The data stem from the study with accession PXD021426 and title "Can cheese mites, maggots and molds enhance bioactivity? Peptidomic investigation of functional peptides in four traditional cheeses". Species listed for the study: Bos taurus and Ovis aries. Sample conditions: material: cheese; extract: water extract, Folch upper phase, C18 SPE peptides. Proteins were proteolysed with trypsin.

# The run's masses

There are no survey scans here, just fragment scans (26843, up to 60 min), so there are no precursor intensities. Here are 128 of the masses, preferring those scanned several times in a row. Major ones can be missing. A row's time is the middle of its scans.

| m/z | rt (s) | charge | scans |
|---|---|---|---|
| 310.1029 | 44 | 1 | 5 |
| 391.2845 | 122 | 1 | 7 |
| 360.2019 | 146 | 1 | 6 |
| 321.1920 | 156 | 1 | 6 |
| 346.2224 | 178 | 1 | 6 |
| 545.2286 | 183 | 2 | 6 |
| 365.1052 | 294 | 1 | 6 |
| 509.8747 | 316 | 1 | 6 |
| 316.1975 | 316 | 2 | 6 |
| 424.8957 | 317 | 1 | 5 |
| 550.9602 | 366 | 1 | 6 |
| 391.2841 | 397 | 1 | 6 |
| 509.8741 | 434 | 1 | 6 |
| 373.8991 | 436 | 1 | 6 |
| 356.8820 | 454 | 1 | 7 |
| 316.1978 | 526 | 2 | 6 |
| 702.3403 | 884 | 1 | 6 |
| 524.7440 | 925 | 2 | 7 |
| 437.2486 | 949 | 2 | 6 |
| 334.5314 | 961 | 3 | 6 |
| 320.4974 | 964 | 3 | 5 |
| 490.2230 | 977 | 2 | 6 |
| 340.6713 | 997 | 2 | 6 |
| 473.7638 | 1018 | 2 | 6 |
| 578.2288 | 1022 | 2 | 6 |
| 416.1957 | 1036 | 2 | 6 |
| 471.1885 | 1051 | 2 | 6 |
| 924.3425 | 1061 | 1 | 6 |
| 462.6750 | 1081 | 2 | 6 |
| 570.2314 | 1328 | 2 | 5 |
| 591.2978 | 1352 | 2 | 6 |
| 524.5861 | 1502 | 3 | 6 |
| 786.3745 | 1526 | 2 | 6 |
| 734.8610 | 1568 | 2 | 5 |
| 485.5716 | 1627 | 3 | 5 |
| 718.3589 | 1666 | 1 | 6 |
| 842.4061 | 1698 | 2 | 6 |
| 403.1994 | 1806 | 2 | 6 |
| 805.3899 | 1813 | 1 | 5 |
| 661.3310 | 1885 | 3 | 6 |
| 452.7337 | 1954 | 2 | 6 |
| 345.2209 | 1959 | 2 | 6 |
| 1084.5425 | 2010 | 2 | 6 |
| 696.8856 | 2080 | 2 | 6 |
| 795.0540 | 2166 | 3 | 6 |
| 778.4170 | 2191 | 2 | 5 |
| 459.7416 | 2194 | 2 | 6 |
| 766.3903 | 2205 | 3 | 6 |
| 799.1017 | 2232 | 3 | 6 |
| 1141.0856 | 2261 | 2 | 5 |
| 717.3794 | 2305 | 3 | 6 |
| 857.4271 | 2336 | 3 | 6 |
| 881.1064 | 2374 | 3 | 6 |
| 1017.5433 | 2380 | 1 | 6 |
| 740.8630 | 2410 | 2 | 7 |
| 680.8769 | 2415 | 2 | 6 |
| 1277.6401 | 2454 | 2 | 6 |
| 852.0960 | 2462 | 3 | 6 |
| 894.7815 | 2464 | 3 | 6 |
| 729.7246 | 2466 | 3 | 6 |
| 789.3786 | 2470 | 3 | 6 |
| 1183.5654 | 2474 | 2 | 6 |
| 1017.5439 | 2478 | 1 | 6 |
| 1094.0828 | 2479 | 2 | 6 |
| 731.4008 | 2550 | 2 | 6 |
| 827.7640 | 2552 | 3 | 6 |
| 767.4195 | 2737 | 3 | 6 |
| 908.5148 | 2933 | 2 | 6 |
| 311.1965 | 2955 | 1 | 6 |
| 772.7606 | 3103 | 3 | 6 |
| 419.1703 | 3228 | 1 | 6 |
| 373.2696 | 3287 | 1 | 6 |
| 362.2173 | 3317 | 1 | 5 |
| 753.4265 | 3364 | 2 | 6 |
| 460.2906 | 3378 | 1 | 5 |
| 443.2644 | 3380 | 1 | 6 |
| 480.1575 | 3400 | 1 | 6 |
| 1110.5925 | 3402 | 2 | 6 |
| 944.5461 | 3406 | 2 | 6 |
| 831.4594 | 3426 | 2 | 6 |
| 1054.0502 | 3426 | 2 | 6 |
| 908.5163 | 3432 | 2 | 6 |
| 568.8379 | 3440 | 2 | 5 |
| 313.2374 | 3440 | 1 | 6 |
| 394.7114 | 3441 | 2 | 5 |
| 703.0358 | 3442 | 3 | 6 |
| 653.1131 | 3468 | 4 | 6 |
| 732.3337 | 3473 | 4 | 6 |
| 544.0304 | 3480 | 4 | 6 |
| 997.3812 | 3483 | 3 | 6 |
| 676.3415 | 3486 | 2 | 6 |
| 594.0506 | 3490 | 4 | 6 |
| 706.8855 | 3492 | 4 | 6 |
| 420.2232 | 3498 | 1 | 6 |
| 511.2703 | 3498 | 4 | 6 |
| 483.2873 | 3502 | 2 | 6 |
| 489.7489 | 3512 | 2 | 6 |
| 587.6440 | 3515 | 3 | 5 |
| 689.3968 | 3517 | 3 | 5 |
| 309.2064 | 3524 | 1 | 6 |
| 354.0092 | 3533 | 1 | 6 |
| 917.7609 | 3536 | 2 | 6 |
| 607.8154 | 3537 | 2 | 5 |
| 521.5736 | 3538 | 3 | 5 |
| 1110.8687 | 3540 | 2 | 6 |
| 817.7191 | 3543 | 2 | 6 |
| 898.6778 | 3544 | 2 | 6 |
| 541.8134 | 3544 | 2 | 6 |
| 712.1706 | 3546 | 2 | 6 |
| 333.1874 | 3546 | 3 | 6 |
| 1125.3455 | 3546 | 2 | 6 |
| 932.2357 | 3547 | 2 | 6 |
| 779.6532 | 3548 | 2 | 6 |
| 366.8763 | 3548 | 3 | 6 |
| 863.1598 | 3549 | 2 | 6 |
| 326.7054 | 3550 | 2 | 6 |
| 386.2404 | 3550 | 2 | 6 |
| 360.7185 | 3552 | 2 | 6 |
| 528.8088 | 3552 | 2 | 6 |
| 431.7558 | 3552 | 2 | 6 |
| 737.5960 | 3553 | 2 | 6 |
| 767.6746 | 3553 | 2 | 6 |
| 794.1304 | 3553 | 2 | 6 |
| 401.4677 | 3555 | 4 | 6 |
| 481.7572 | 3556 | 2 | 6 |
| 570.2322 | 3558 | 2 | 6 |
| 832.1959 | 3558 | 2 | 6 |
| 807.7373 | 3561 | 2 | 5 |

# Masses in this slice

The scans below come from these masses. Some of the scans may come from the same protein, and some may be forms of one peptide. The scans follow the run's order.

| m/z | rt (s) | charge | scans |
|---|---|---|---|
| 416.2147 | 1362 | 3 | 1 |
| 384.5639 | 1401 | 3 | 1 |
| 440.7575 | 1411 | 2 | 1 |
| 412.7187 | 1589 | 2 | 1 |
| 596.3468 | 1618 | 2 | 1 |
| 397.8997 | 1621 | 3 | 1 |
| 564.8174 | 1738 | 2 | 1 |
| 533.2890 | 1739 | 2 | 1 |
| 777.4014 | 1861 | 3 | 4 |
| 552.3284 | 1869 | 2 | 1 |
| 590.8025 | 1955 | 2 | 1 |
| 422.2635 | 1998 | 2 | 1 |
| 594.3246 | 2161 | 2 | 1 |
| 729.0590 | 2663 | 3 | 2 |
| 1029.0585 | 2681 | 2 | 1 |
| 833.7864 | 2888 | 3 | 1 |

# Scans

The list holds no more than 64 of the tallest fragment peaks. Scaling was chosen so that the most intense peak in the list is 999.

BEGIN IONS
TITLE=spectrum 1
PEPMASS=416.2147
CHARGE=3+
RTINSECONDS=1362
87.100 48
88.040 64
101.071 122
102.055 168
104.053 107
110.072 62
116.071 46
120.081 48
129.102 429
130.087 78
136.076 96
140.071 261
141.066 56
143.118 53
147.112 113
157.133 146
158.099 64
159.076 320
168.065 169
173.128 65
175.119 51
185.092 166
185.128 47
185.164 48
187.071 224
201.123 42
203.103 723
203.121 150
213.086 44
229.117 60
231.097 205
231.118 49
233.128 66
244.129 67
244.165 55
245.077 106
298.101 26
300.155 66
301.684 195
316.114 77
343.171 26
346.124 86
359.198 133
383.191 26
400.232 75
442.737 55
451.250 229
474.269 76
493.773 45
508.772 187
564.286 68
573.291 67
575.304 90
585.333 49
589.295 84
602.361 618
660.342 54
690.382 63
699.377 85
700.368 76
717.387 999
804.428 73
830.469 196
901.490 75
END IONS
What each peak is: y1+ (147.112), y5+ (602.361), y5++ (301.684), y6+ (717.387), y6++ (359.198), y7+ (830.469), y9++ (508.772), y10++ (573.291), b2+ (231.097), b3+ (346.124), y1-H2O+ (129.102), y1-NH3+ (130.087), y5-NH3+ (585.333), y6-H2O+ (699.377), y6-NH3+ (700.368), y10-H2O++ (564.286), b2-H2O+ (213.086), a2+ (203.103), int(AI-CO) (157.133), int(DA-CO) (159.076), int(AI) (185.128), int(DA) (187.071), int(ID-CO) (201.123), int(ID) (229.117), int(ED) (245.077), int(EDA-H2O) (298.101), int(DAI) (300.155), int(EDA) (316.114), int(GER) (343.171), immonium D (88.040), immonium E (102.055)
Proposed peptide: TEDAIDGERLK
Match confidence: near certain, 99%
Alternatives: none found

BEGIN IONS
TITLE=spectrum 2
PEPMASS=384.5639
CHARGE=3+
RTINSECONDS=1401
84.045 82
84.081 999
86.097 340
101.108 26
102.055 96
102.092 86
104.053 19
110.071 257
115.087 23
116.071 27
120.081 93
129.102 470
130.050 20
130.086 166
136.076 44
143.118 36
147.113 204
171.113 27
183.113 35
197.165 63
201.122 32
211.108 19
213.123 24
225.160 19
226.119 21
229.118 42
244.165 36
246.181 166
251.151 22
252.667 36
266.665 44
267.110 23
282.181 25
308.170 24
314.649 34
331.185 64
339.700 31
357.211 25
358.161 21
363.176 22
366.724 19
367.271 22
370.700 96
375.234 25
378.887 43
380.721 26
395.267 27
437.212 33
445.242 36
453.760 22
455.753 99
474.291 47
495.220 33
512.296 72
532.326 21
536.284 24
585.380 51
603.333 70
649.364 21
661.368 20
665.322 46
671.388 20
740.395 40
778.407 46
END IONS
What each peak is: y1+ (147.113), y2+ (246.181), y4+ (474.291), y5+ (603.333), y6+ (740.395), y6++ (370.700), y8++ (455.753), y9++ (512.296), b6++ (339.700), b8++ (453.760), y1-H2O+ (129.102), y1-NH3+ (130.086), y3-H2O+ (357.211), b2-NH3+ (225.160), b3-NH3+ (282.181), b4-NH3+ (395.267), b5-NH3+ (532.326), b5-NH3++ (266.665), b6-NH3+ (661.368), b6-NH3++ (331.185), b7-NH3++ (380.721), b8-NH3++ (445.242), a1+ (101.108), precursor-NH3+++ (378.887), int(IG-CO) (143.118), int(IG) (171.113), int(EV-CO) (201.122), int(EV-H2O) (211.108), int(EV) (229.118), int(LH) (251.151), int(HE) (267.110), int(GLH) (308.170), int(EVE) (358.161), int(GLHE) (437.212), int(HEVE) (495.220), immonium E-H2O (84.045), immonium K-NH3 (84.081), immonium L/I (86.097), immonium E (102.055), immonium H (110.071)
Proposed peptide: KIGLHEVEVK
Match confidence: near certain, 99%
Alternatives: none found

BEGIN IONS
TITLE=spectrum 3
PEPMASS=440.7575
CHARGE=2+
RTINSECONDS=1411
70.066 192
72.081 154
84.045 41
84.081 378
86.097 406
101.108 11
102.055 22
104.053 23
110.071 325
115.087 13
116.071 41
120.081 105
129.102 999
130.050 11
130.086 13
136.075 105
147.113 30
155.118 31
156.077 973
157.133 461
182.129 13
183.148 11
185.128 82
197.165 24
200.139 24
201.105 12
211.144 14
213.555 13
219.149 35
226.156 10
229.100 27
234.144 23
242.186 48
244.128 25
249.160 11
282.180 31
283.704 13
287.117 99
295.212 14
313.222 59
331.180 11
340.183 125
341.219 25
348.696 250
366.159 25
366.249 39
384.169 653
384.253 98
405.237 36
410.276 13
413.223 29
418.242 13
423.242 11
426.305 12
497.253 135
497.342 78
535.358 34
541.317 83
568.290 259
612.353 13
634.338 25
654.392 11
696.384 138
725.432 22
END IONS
What each peak is: y1+ (156.077), y2+ (287.117), y3+ (384.169), y4+ (497.253), y5+ (568.290), y6+ (696.384), y6++ (348.696), y7++ (405.237), b2+ (185.128), b3+ (313.222), b5+ (497.342), b7+ (725.432), y3-H2O+ (366.159), y6-NH3++ (340.183), b3-H2O+ (295.212), b4-H2O+ (366.249), a2+ (157.133), int(LP-CO) (183.148), int(KA) (200.139), int(PM-CO) (201.105), int(LP) (211.144), int(PM) (229.100), int(LK) (242.186), int(ALP) (282.180), int(KALP) (410.276), int(ALPM) (413.223), int(LKAL) (426.305), immonium P (70.066), immonium K-NH3 (84.081), immonium L/I (86.097), immonium K (101.108), immonium M (104.053), immonium H (110.071)
Proposed peptide: ALKALPMH
Match confidence: near certain, 99%
Alternatives: none found

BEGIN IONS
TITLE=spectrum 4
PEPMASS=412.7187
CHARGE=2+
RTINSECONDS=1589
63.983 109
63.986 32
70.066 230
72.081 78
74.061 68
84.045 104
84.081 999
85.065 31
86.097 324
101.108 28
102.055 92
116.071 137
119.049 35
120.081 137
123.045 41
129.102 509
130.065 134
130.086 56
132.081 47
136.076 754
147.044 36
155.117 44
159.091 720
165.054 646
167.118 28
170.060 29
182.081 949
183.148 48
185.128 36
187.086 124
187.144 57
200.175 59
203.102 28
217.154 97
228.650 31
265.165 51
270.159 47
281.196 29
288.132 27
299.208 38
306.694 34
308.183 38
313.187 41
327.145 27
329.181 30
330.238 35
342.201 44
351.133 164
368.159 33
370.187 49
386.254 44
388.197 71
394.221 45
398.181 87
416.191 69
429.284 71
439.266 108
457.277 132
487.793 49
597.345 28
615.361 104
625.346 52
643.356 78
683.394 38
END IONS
What each peak is: y1+ (182.081), y2+ (368.159), b3+ (299.208), b5+ (457.277), b6+ (643.356), b3-H2O+ (281.196), b5-H2O+ (439.266), b6-H2O+ (625.346), a1+ (101.108), a2+ (200.175), a5+ (429.284), a6+ (615.361), int(VAGT) (329.181), int(AGTW) (416.191), immonium V (72.081), immonium T (74.061), immonium K-NH3 (84.081), immonium Y (136.076), immonium W (159.091)
Proposed peptide: KVAGTWY
Match confidence: likely, 75%
Alternatives: other [long shot, 25%]

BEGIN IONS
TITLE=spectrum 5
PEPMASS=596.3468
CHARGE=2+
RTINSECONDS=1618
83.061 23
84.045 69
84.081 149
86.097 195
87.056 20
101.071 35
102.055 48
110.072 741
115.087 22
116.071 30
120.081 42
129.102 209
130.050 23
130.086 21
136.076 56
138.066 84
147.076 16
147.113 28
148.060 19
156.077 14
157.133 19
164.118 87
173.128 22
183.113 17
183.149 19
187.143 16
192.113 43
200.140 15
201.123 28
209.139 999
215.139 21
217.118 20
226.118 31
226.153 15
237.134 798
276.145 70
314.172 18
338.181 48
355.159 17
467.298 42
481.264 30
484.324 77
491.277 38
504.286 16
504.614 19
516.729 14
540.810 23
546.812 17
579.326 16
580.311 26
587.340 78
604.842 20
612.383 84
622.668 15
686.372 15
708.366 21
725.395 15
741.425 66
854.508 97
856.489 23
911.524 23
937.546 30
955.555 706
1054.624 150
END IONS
What each peak is: y4+ (484.324), y5+ (612.383), y6+ (741.425), y7+ (854.508), y8+ (955.555), y9+ (1054.624), b2+ (237.134), b3+ (338.181), b5+ (580.311), b6+ (708.366), b8++ (481.264), y4-NH3+ (467.298), y8-H2O+ (937.546), a2+ (209.139), precursor-H2O++ (587.340), int(VT-CO) (173.128), int(VT-H2O) (183.113), int(TL-CO) (187.143), int(VT) (201.123), int(TL) (215.139), int(QP) (226.118), int(EQP) (355.159), immonium E-H2O (84.045), immonium L/I (86.097), immonium Q (101.071), immonium E (102.055), immonium H (110.072)
Proposed peptide: HVTLEQPRIV
Match confidence: near certain, 99%
Alternatives: none found

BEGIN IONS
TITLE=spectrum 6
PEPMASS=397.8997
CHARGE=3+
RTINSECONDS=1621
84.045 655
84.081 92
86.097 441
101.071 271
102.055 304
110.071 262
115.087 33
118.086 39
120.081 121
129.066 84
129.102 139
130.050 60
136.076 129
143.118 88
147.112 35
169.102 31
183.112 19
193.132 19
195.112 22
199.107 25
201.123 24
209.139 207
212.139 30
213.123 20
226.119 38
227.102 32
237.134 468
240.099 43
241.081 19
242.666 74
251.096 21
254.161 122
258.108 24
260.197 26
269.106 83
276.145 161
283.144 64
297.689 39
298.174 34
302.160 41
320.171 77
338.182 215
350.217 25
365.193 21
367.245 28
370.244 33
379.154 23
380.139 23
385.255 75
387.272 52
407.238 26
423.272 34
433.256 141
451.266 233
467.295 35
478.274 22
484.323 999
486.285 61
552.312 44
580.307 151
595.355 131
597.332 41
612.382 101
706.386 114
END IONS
The same neutral mass as scan 5, in a different charge state and at about the same time. Shared peaks include scan 5's b2+, b3+, b5+, y4+ and y5+.
What each peak is: y1+ (118.086), y3+ (387.272), y4+ (484.323), y4++ (242.666), y5+ (612.382), b2+ (237.134), b3+ (338.182), b4+ (451.266), b5+ (580.307), y3-NH3+ (370.244), y4-NH3+ (467.295), y5-NH3+ (595.355), b3-H2O+ (320.171), b4-H2O+ (433.256), a2+ (209.139), a4+ (423.272), a5+ (552.312), int(VT-H2O) (183.112), int(VT) (201.123), int(QP) (226.119), int(EQ-H2O) (240.099), int(PR) (254.161), int(EQ) (258.108), int(PRI) (367.245), immonium E-H2O (84.045), immonium L/I (86.097), immonium Q (101.071), immonium E (102.055), immonium H (110.071)
Proposed peptide: HVTLEQPRIV
Match confidence: near certain, 99%
Alternatives: none found

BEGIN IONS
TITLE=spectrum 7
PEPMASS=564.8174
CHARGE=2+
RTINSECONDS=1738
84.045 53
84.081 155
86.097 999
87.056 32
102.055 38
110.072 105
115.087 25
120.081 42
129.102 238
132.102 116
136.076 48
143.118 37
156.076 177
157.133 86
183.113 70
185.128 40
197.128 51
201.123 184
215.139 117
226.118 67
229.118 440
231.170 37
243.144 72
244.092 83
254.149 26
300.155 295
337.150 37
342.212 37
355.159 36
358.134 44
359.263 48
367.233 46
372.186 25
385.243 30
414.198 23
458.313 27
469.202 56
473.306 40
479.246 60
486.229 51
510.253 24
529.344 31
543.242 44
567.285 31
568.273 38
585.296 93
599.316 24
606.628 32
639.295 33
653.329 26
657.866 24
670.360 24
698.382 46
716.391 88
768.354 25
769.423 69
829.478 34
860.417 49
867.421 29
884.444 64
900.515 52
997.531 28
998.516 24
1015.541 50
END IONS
What each peak is: y1+ (132.102), y2+ (231.170), y3+ (359.263), y4+ (473.306), y6+ (716.391), y7+ (829.478), y8+ (900.515), y9+ (1015.541), b2+ (229.118), b3+ (300.155), b9+ (997.531), y6-H2O+ (698.382), y9-NH3+ (998.516), b5-NH3+ (510.253), b6-NH3+ (639.295), a2+ (201.123), int(AL-CO) (157.133), int(AL) (185.128), int(NK) (243.144), int(NE) (244.092), int(NKV) (342.212), int(NEN) (358.134), int(ENK) (372.186), int(DALN) (414.198), int(NENK) (486.229), immonium E-H2O (84.045), immonium K-NH3 (84.081), immonium L/I (86.097), immonium N (87.056), immonium E (102.055)
Proposed peptide: IDALNENKVL
Match confidence: near certain, 99%
Alternatives: none found

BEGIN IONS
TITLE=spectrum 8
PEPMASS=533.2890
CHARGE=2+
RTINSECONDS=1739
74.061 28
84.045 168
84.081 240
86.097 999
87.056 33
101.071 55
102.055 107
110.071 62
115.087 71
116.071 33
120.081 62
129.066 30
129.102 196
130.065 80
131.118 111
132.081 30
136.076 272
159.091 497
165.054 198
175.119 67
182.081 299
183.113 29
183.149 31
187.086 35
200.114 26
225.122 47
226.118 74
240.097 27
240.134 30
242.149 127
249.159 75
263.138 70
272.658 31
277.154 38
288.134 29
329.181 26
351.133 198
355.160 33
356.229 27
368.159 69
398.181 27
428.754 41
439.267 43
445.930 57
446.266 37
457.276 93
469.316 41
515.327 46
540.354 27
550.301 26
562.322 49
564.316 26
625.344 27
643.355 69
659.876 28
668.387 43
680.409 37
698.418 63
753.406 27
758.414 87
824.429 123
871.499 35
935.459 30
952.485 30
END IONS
What each peak is: y1+ (182.081), y2+ (368.159), y7+ (824.429), y8+ (952.485), b2+ (242.149), b4+ (469.316), b5+ (540.354), b7+ (698.418), y8-NH3+ (935.459), b2-NH3+ (225.122), b7-H2O+ (680.409), int(AG) (129.066), int(TW) (288.134), int(VAGT) (329.181), int(QKV) (356.229), immonium T (74.061), immonium Q-NH3 (84.045), immonium K-NH3 (84.081), immonium L/I (86.097), immonium Q (101.071), immonium Y (136.076), immonium W (159.091)
Proposed peptide: IQKVAGTWY
Match confidence: near certain, 99%
Alternatives: none found

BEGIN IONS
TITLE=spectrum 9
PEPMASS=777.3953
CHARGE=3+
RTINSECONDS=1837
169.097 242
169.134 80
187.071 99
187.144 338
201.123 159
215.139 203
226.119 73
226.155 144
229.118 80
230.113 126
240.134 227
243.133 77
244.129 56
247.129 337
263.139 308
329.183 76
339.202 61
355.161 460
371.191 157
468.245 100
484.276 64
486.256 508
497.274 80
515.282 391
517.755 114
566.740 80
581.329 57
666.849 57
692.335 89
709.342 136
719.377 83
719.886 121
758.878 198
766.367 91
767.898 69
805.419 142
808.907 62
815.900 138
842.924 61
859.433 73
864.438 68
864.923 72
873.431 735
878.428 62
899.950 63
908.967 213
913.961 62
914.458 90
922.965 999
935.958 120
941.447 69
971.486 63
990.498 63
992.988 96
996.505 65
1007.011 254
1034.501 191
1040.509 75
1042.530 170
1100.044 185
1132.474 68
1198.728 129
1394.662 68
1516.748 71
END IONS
What each peak is: y2+ (247.129), y5+ (486.256), b2+ (215.139), b3+ (329.183), b6+ (692.335), b7+ (805.419), b9+ (990.498), b15++ (808.907), b16++ (873.431), b17++ (922.965), b18++ (971.486), b19++ (1007.011), b20++ (1042.530), b21++ (1100.044), y2-H2O+ (229.118), y4-H2O+ (371.191), y5-H2O+ (468.245), y19-NH3++ (992.988), b16-NH3++ (864.923), b17-H2O++ (913.961), b17-NH3++ (914.458), a2+ (187.144), int(PA) (169.097), int(AD) (187.071), int(PAA) (240.134), int(VPAA) (339.202), int(PAAD) (355.161)
Proposed peptide: TLNPEHLGQGGVQREEVPAADL
Match confidence: near certain, 99%
Alternatives: none found

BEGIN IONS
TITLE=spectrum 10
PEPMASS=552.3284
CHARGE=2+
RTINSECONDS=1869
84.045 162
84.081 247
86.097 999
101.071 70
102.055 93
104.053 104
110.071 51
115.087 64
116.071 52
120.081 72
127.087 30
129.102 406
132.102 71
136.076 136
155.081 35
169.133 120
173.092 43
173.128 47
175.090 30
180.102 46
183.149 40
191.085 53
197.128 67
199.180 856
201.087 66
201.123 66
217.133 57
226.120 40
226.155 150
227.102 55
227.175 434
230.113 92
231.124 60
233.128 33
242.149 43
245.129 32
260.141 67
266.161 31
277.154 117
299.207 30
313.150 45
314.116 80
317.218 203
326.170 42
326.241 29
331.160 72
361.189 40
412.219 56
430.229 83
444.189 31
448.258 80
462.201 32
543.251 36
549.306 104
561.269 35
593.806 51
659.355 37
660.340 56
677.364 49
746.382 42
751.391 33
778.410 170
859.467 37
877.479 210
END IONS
What each peak is: y1+ (132.102), y3+ (317.218), y4+ (448.258), y5+ (549.306), y6+ (677.364), y7+ (778.410), y8+ (877.479), b2+ (227.175), b3+ (326.241), y3-H2O+ (299.207), y6-H2O+ (659.355), y6-NH3+ (660.340), y8-H2O+ (859.467), a2+ (199.180), int(VT-CO) (173.128), int(VT) (201.123), int(TQ) (230.113), int(MK) (260.141), int(TQT-H2O) (313.150), int(TQT) (331.160), int(TMK) (361.189), int(VTQT) (430.229), int(TQTM) (462.201), immonium Q-NH3 (84.045), immonium K-NH3 (84.081), immonium L/I (86.097), immonium Q (101.071), immonium M (104.053)
Proposed peptide: LIVTQTMKGL
Match confidence: toss-up, 50%
Alternatives: IIVTQTMKGL [toss-up, 50%]

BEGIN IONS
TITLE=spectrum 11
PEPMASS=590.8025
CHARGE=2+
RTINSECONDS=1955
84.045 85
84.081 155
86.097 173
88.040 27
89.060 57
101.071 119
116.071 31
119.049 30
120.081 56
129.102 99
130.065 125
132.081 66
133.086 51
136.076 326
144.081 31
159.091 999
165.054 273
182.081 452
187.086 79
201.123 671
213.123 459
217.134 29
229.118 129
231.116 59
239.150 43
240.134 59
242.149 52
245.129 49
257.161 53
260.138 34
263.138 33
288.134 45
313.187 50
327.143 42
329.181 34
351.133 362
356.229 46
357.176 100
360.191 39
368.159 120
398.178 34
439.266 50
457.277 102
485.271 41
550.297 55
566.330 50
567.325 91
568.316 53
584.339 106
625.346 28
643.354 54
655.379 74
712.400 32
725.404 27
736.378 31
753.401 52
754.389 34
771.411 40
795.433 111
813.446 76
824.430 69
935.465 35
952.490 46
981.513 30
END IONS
Relative to scan 8, the neutral mass is about 115.03 Da heavier. Shared peaks include that scan's y1+, y2+, y7+ and y8+. Moved by the same mass: that scan's b2+ to 357.176 (b3+ here), b4+ to 584.339 (b5+ here), b5+ to 655.379 (b6+ here), b7+ to 813.446 (b8+ here).
What each peak is: y1+ (182.081), y2+ (368.159), y7+ (824.430), y8+ (952.490), b2+ (229.118), b3+ (357.176), b4+ (485.271), b5+ (584.339), b6+ (655.379), b7+ (712.400), b8+ (813.446), y8-NH3+ (935.465), b5-H2O+ (566.330), b8-H2O+ (795.433), b9-H2O+ (981.513), a1+ (88.040), a2+ (201.123), a3+ (329.181), a4+ (457.277), int(IQ) (242.149), int(QK) (257.161), int(TW-CO) (260.138), int(TW) (288.134), int(QKV) (356.229), immonium Q-NH3 (84.045), immonium K-NH3 (84.081), immonium L/I (86.097), immonium Q (101.071), immonium Y (136.076), immonium W (159.091)
Proposed peptide: DIQKVAGTWY
Match confidence: near certain, 99%
Alternatives: none found

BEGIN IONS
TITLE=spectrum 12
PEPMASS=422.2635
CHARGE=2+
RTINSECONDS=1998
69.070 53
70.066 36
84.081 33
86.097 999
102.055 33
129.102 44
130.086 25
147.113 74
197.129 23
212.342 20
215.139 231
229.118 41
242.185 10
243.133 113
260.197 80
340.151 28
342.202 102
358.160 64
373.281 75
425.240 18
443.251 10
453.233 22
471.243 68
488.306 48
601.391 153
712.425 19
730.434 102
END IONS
What each peak is: y1+ (147.113), y2+ (260.197), y3+ (373.281), y4+ (488.306), y5+ (601.391), y6+ (730.434), b2+ (243.133), b4+ (471.243), y1-H2O+ (129.102), y1-NH3+ (130.086), y2-H2O+ (242.185), y6-H2O+ (712.425), b4-H2O+ (453.233), a2+ (215.139), a4+ (443.251), int(ID) (229.118), int(EID-H2O) (340.151), int(IDL) (342.202), int(EID) (358.160), immonium K-NH3 (84.081), immonium L/I (86.097), immonium E (102.055)
Proposed peptide: IEIDLLK
Match confidence: near certain, 99%
Alternatives: none found

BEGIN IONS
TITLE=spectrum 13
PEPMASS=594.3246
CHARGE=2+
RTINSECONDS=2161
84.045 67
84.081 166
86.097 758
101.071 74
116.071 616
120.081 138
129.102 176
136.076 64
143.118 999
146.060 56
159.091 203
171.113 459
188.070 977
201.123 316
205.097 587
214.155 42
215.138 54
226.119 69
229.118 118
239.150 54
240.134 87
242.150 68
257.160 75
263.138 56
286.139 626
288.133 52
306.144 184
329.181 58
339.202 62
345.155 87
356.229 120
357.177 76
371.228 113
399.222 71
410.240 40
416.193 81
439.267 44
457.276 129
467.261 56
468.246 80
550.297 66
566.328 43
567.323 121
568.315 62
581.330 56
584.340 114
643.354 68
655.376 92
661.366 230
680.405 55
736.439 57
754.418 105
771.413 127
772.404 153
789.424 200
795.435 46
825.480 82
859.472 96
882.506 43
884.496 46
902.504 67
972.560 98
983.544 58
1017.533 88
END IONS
What each peak is: y1+ (205.097), y2+ (306.144), y6+ (661.366), y7+ (789.424), y8+ (902.504), y9+ (1017.533), b2+ (171.113), b3+ (286.139), b4+ (399.222), b6+ (655.376), b8+ (825.480), b9+ (882.506), b10+ (983.544), y2-H2O+ (288.133), y3-H2O+ (345.155), y4-H2O+ (416.193), y6-H2O+ (643.354), y7-H2O+ (771.413), y7-NH3+ (772.404), y8-H2O+ (884.496), b7-H2O+ (736.439), a2+ (143.118), a4+ (371.228), int(LD-CO) (201.123), int(IQ-CO) (214.155), int(LD) (229.118), int(IQ) (242.150), int(QK) (257.160), int(VAGT) (329.181), int(QKV) (356.229), int(DIQ) (357.177), immonium Q-NH3 (84.045), immonium K-NH3 (84.081), immonium L/I (86.097), immonium Q (101.071), immonium W (159.091)
Proposed peptide: GLDIQKVAGTW
Match confidence: near certain, 99%
Alternatives: none found

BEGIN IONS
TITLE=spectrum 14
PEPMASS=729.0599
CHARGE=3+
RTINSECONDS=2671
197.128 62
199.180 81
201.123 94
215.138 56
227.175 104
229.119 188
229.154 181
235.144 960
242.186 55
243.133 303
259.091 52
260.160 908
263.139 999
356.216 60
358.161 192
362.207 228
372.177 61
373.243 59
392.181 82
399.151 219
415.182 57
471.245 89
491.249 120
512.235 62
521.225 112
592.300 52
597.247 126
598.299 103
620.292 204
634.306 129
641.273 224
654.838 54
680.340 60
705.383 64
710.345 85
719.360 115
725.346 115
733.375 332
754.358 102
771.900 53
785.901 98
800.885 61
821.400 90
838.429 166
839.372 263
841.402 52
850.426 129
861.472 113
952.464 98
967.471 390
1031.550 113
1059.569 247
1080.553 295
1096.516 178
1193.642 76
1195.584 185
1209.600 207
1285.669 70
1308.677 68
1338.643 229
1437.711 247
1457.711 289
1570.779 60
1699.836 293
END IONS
What each peak is: y2+ (260.160), y3+ (373.243), b2+ (263.139), b3+ (362.207), b4+ (491.249), b5+ (620.292), b6+ (733.375), b7+ (861.472), b9+ (1059.569), b11+ (1285.669), b13+ (1457.711), b14++ (785.901), b15+ (1699.836), b15++ (850.426), y2-NH3+ (243.133), y3-NH3+ (356.216), a2+ (235.144), a5+ (592.300), a6+ (705.383), int(IL-CO) (199.180), int(VE-CO) (201.123), int(IL) (227.175), int(VE) (229.119), int(LK) (242.186), int(EE) (259.091), int(VEE) (358.161), int(EEL) (372.177), int(YVE) (392.181), int(PEGD) (399.151), int(EGDL) (415.182), int(VEEL) (471.245), int(PEGDL) (512.235), int(YVEE) (521.225), int(PTPEGD) (597.247), int(PEGDLE) (641.273)
Proposed peptide: VYVEELKPTPEGDLEILLQ
Match confidence: near certain, 99%
Alternatives: none found

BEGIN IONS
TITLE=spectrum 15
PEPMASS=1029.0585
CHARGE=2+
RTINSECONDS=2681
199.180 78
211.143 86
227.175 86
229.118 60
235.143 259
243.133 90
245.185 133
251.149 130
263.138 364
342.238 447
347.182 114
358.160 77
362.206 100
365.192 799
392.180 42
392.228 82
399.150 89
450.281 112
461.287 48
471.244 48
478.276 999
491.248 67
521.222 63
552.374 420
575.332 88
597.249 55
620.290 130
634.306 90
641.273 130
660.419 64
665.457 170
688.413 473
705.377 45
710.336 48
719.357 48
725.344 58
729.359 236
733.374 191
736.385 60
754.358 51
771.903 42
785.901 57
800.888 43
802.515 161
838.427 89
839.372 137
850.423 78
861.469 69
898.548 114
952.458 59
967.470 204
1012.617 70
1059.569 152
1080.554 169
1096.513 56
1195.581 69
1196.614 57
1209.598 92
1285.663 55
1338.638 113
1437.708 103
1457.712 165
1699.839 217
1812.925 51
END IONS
Against scan 14, the neutral mass is about 128.06 Da lighter. The peaks in common include that scan's b6+, b7+, b9+, b11+, b13+, b14++, b15+ and b15++. Moved by the same mass: scan 14's y3+ to 245.185 (y2+ here).
What each peak is: y2+ (245.185), b2+ (263.138), b3+ (362.206), b4+ (491.248), b5+ (620.290), b6+ (733.374), b7+ (861.469), b9+ (1059.569), b11+ (1285.663), b13+ (1457.712), b13++ (729.359), b14++ (785.901), b15+ (1699.839), b15++ (850.423), b16+ (1812.925), y2-H2O+ (227.175), a2+ (235.143), a6+ (705.377), int(VEE) (358.160), int(YVE) (392.180), int(PEGD) (399.150), int(VEEL) (471.244), int(YVEE) (521.222), int(PTPEGD) (597.249), int(PEGDLE) (641.273)
Proposed peptide: VYVEELKPTPEGDLEILL
Match confidence: near certain, 99%
Alternatives: none found

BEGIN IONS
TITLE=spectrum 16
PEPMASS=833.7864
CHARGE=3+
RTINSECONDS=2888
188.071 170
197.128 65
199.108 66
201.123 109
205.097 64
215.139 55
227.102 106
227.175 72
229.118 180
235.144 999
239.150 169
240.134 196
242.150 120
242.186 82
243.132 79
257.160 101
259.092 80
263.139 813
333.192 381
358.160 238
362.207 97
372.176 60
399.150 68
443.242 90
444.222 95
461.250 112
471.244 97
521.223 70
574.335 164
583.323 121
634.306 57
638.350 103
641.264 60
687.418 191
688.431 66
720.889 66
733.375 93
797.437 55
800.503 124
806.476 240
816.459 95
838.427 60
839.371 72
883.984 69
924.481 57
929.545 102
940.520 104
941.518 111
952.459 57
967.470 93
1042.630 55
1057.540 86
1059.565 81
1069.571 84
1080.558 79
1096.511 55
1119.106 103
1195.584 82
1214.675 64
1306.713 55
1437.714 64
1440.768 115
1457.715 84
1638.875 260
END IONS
Against scan 14, the neutral mass is about 314.18 Da heavier. Recurring here: that scan's b2+, b3+, b6+, b9+ and b13+. Shifted by that mass: that scan's y2+ to 574.335 (y4+ here), y3+ to 687.418 (y5+ here).
What each peak is: y1+ (205.097), y2+ (333.192), y3+ (461.250), y4+ (574.335), y5+ (687.418), y6+ (800.503), y7+ (929.545), y8+ (1042.630), y10+ (1214.675), y12+ (1440.768), y12++ (720.889), y14+ (1638.875), y15++ (883.984), y16++ (940.520), y18++ (1069.571), y19++ (1119.106), b2+ (263.139), b3+ (362.207), b6+ (733.375), b9+ (1059.565), b13+ (1457.715), y3-H2O+ (443.242), y3-NH3+ (444.222), a2+ (235.144), int(PT) (199.108), int(VE-CO) (201.123), int(EL-CO) (215.139), int(PE) (227.102), int(IL) (227.175), int(VE) (229.118), int(LQ) (242.150), int(LK) (242.186), int(EL) (243.132), int(QK) (257.160), int(EE) (259.092), int(VEE) (358.160), int(EEL) (372.176), int(PEGD) (399.150), int(VEEL) (471.244), int(YVEE) (521.223)
Proposed peptide: VYVEELKPTPEGDLEILLQKW
Match confidence: near certain, 99%
Alternatives: none found

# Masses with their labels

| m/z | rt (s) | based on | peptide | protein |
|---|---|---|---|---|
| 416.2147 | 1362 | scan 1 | TEDAIDGERLK | C3 |
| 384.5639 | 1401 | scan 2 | KIGLHEVEVK | C3 |
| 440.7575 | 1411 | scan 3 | ALKALPMH | LGB (or a close relative) |
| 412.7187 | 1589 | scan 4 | KVAGTWY (uncertain) | LGB, if the peptide is right |
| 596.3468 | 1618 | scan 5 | HVTLEQPRIV | B2M |
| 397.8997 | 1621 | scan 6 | HVTLEQPRIV | B2M |
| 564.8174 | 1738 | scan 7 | IDALNENKVL | LGB (or a close relative) |
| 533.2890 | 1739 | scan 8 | IQKVAGTWY | LGB |
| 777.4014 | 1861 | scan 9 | TLNPEHLGQGGVQREEVPAADL | C3 |
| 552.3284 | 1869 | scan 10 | LIVTQTMKGL (I or L uncertain) | LGB (or a close relative) |
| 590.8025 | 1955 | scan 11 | DIQKVAGTWY | LGB |
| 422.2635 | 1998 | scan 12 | IEIDLLK | B2M |
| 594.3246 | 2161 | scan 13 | GLDIQKVAGTW | LGB (or a close relative) |
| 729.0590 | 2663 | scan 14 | VYVEELKPTPEGDLEILLQ | LGB |
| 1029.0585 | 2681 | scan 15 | VYVEELKPTPEGDLEILL | LGB |
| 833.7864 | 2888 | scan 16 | VYVEELKPTPEGDLEILLQKW | LGB |

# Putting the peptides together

- Scans 1, 2 and 9: 3 peptides of Complement C3 (C3, Q2UVX4). These scans cover residues 903-912, 945-966 and 990-1000 of its 1661 residues.
- Scans 3, 7, 8, 10, 11, 13, 14, 15 and 16: 9 peptides of Beta-lactoglobulin (LGB, P02754). These scans cover residues 17-36, 57-77, 100-109 and 155-162 of its 178 residues. 4 of the peptides could also come from a close relative. Scan 4 may belong here too.
- Scans 5, 6 and 12: 2 peptides of Beta-2-microglobulin (B2M, P01888). These scans cover residues 55-61 and 103-112 of its 118 residues.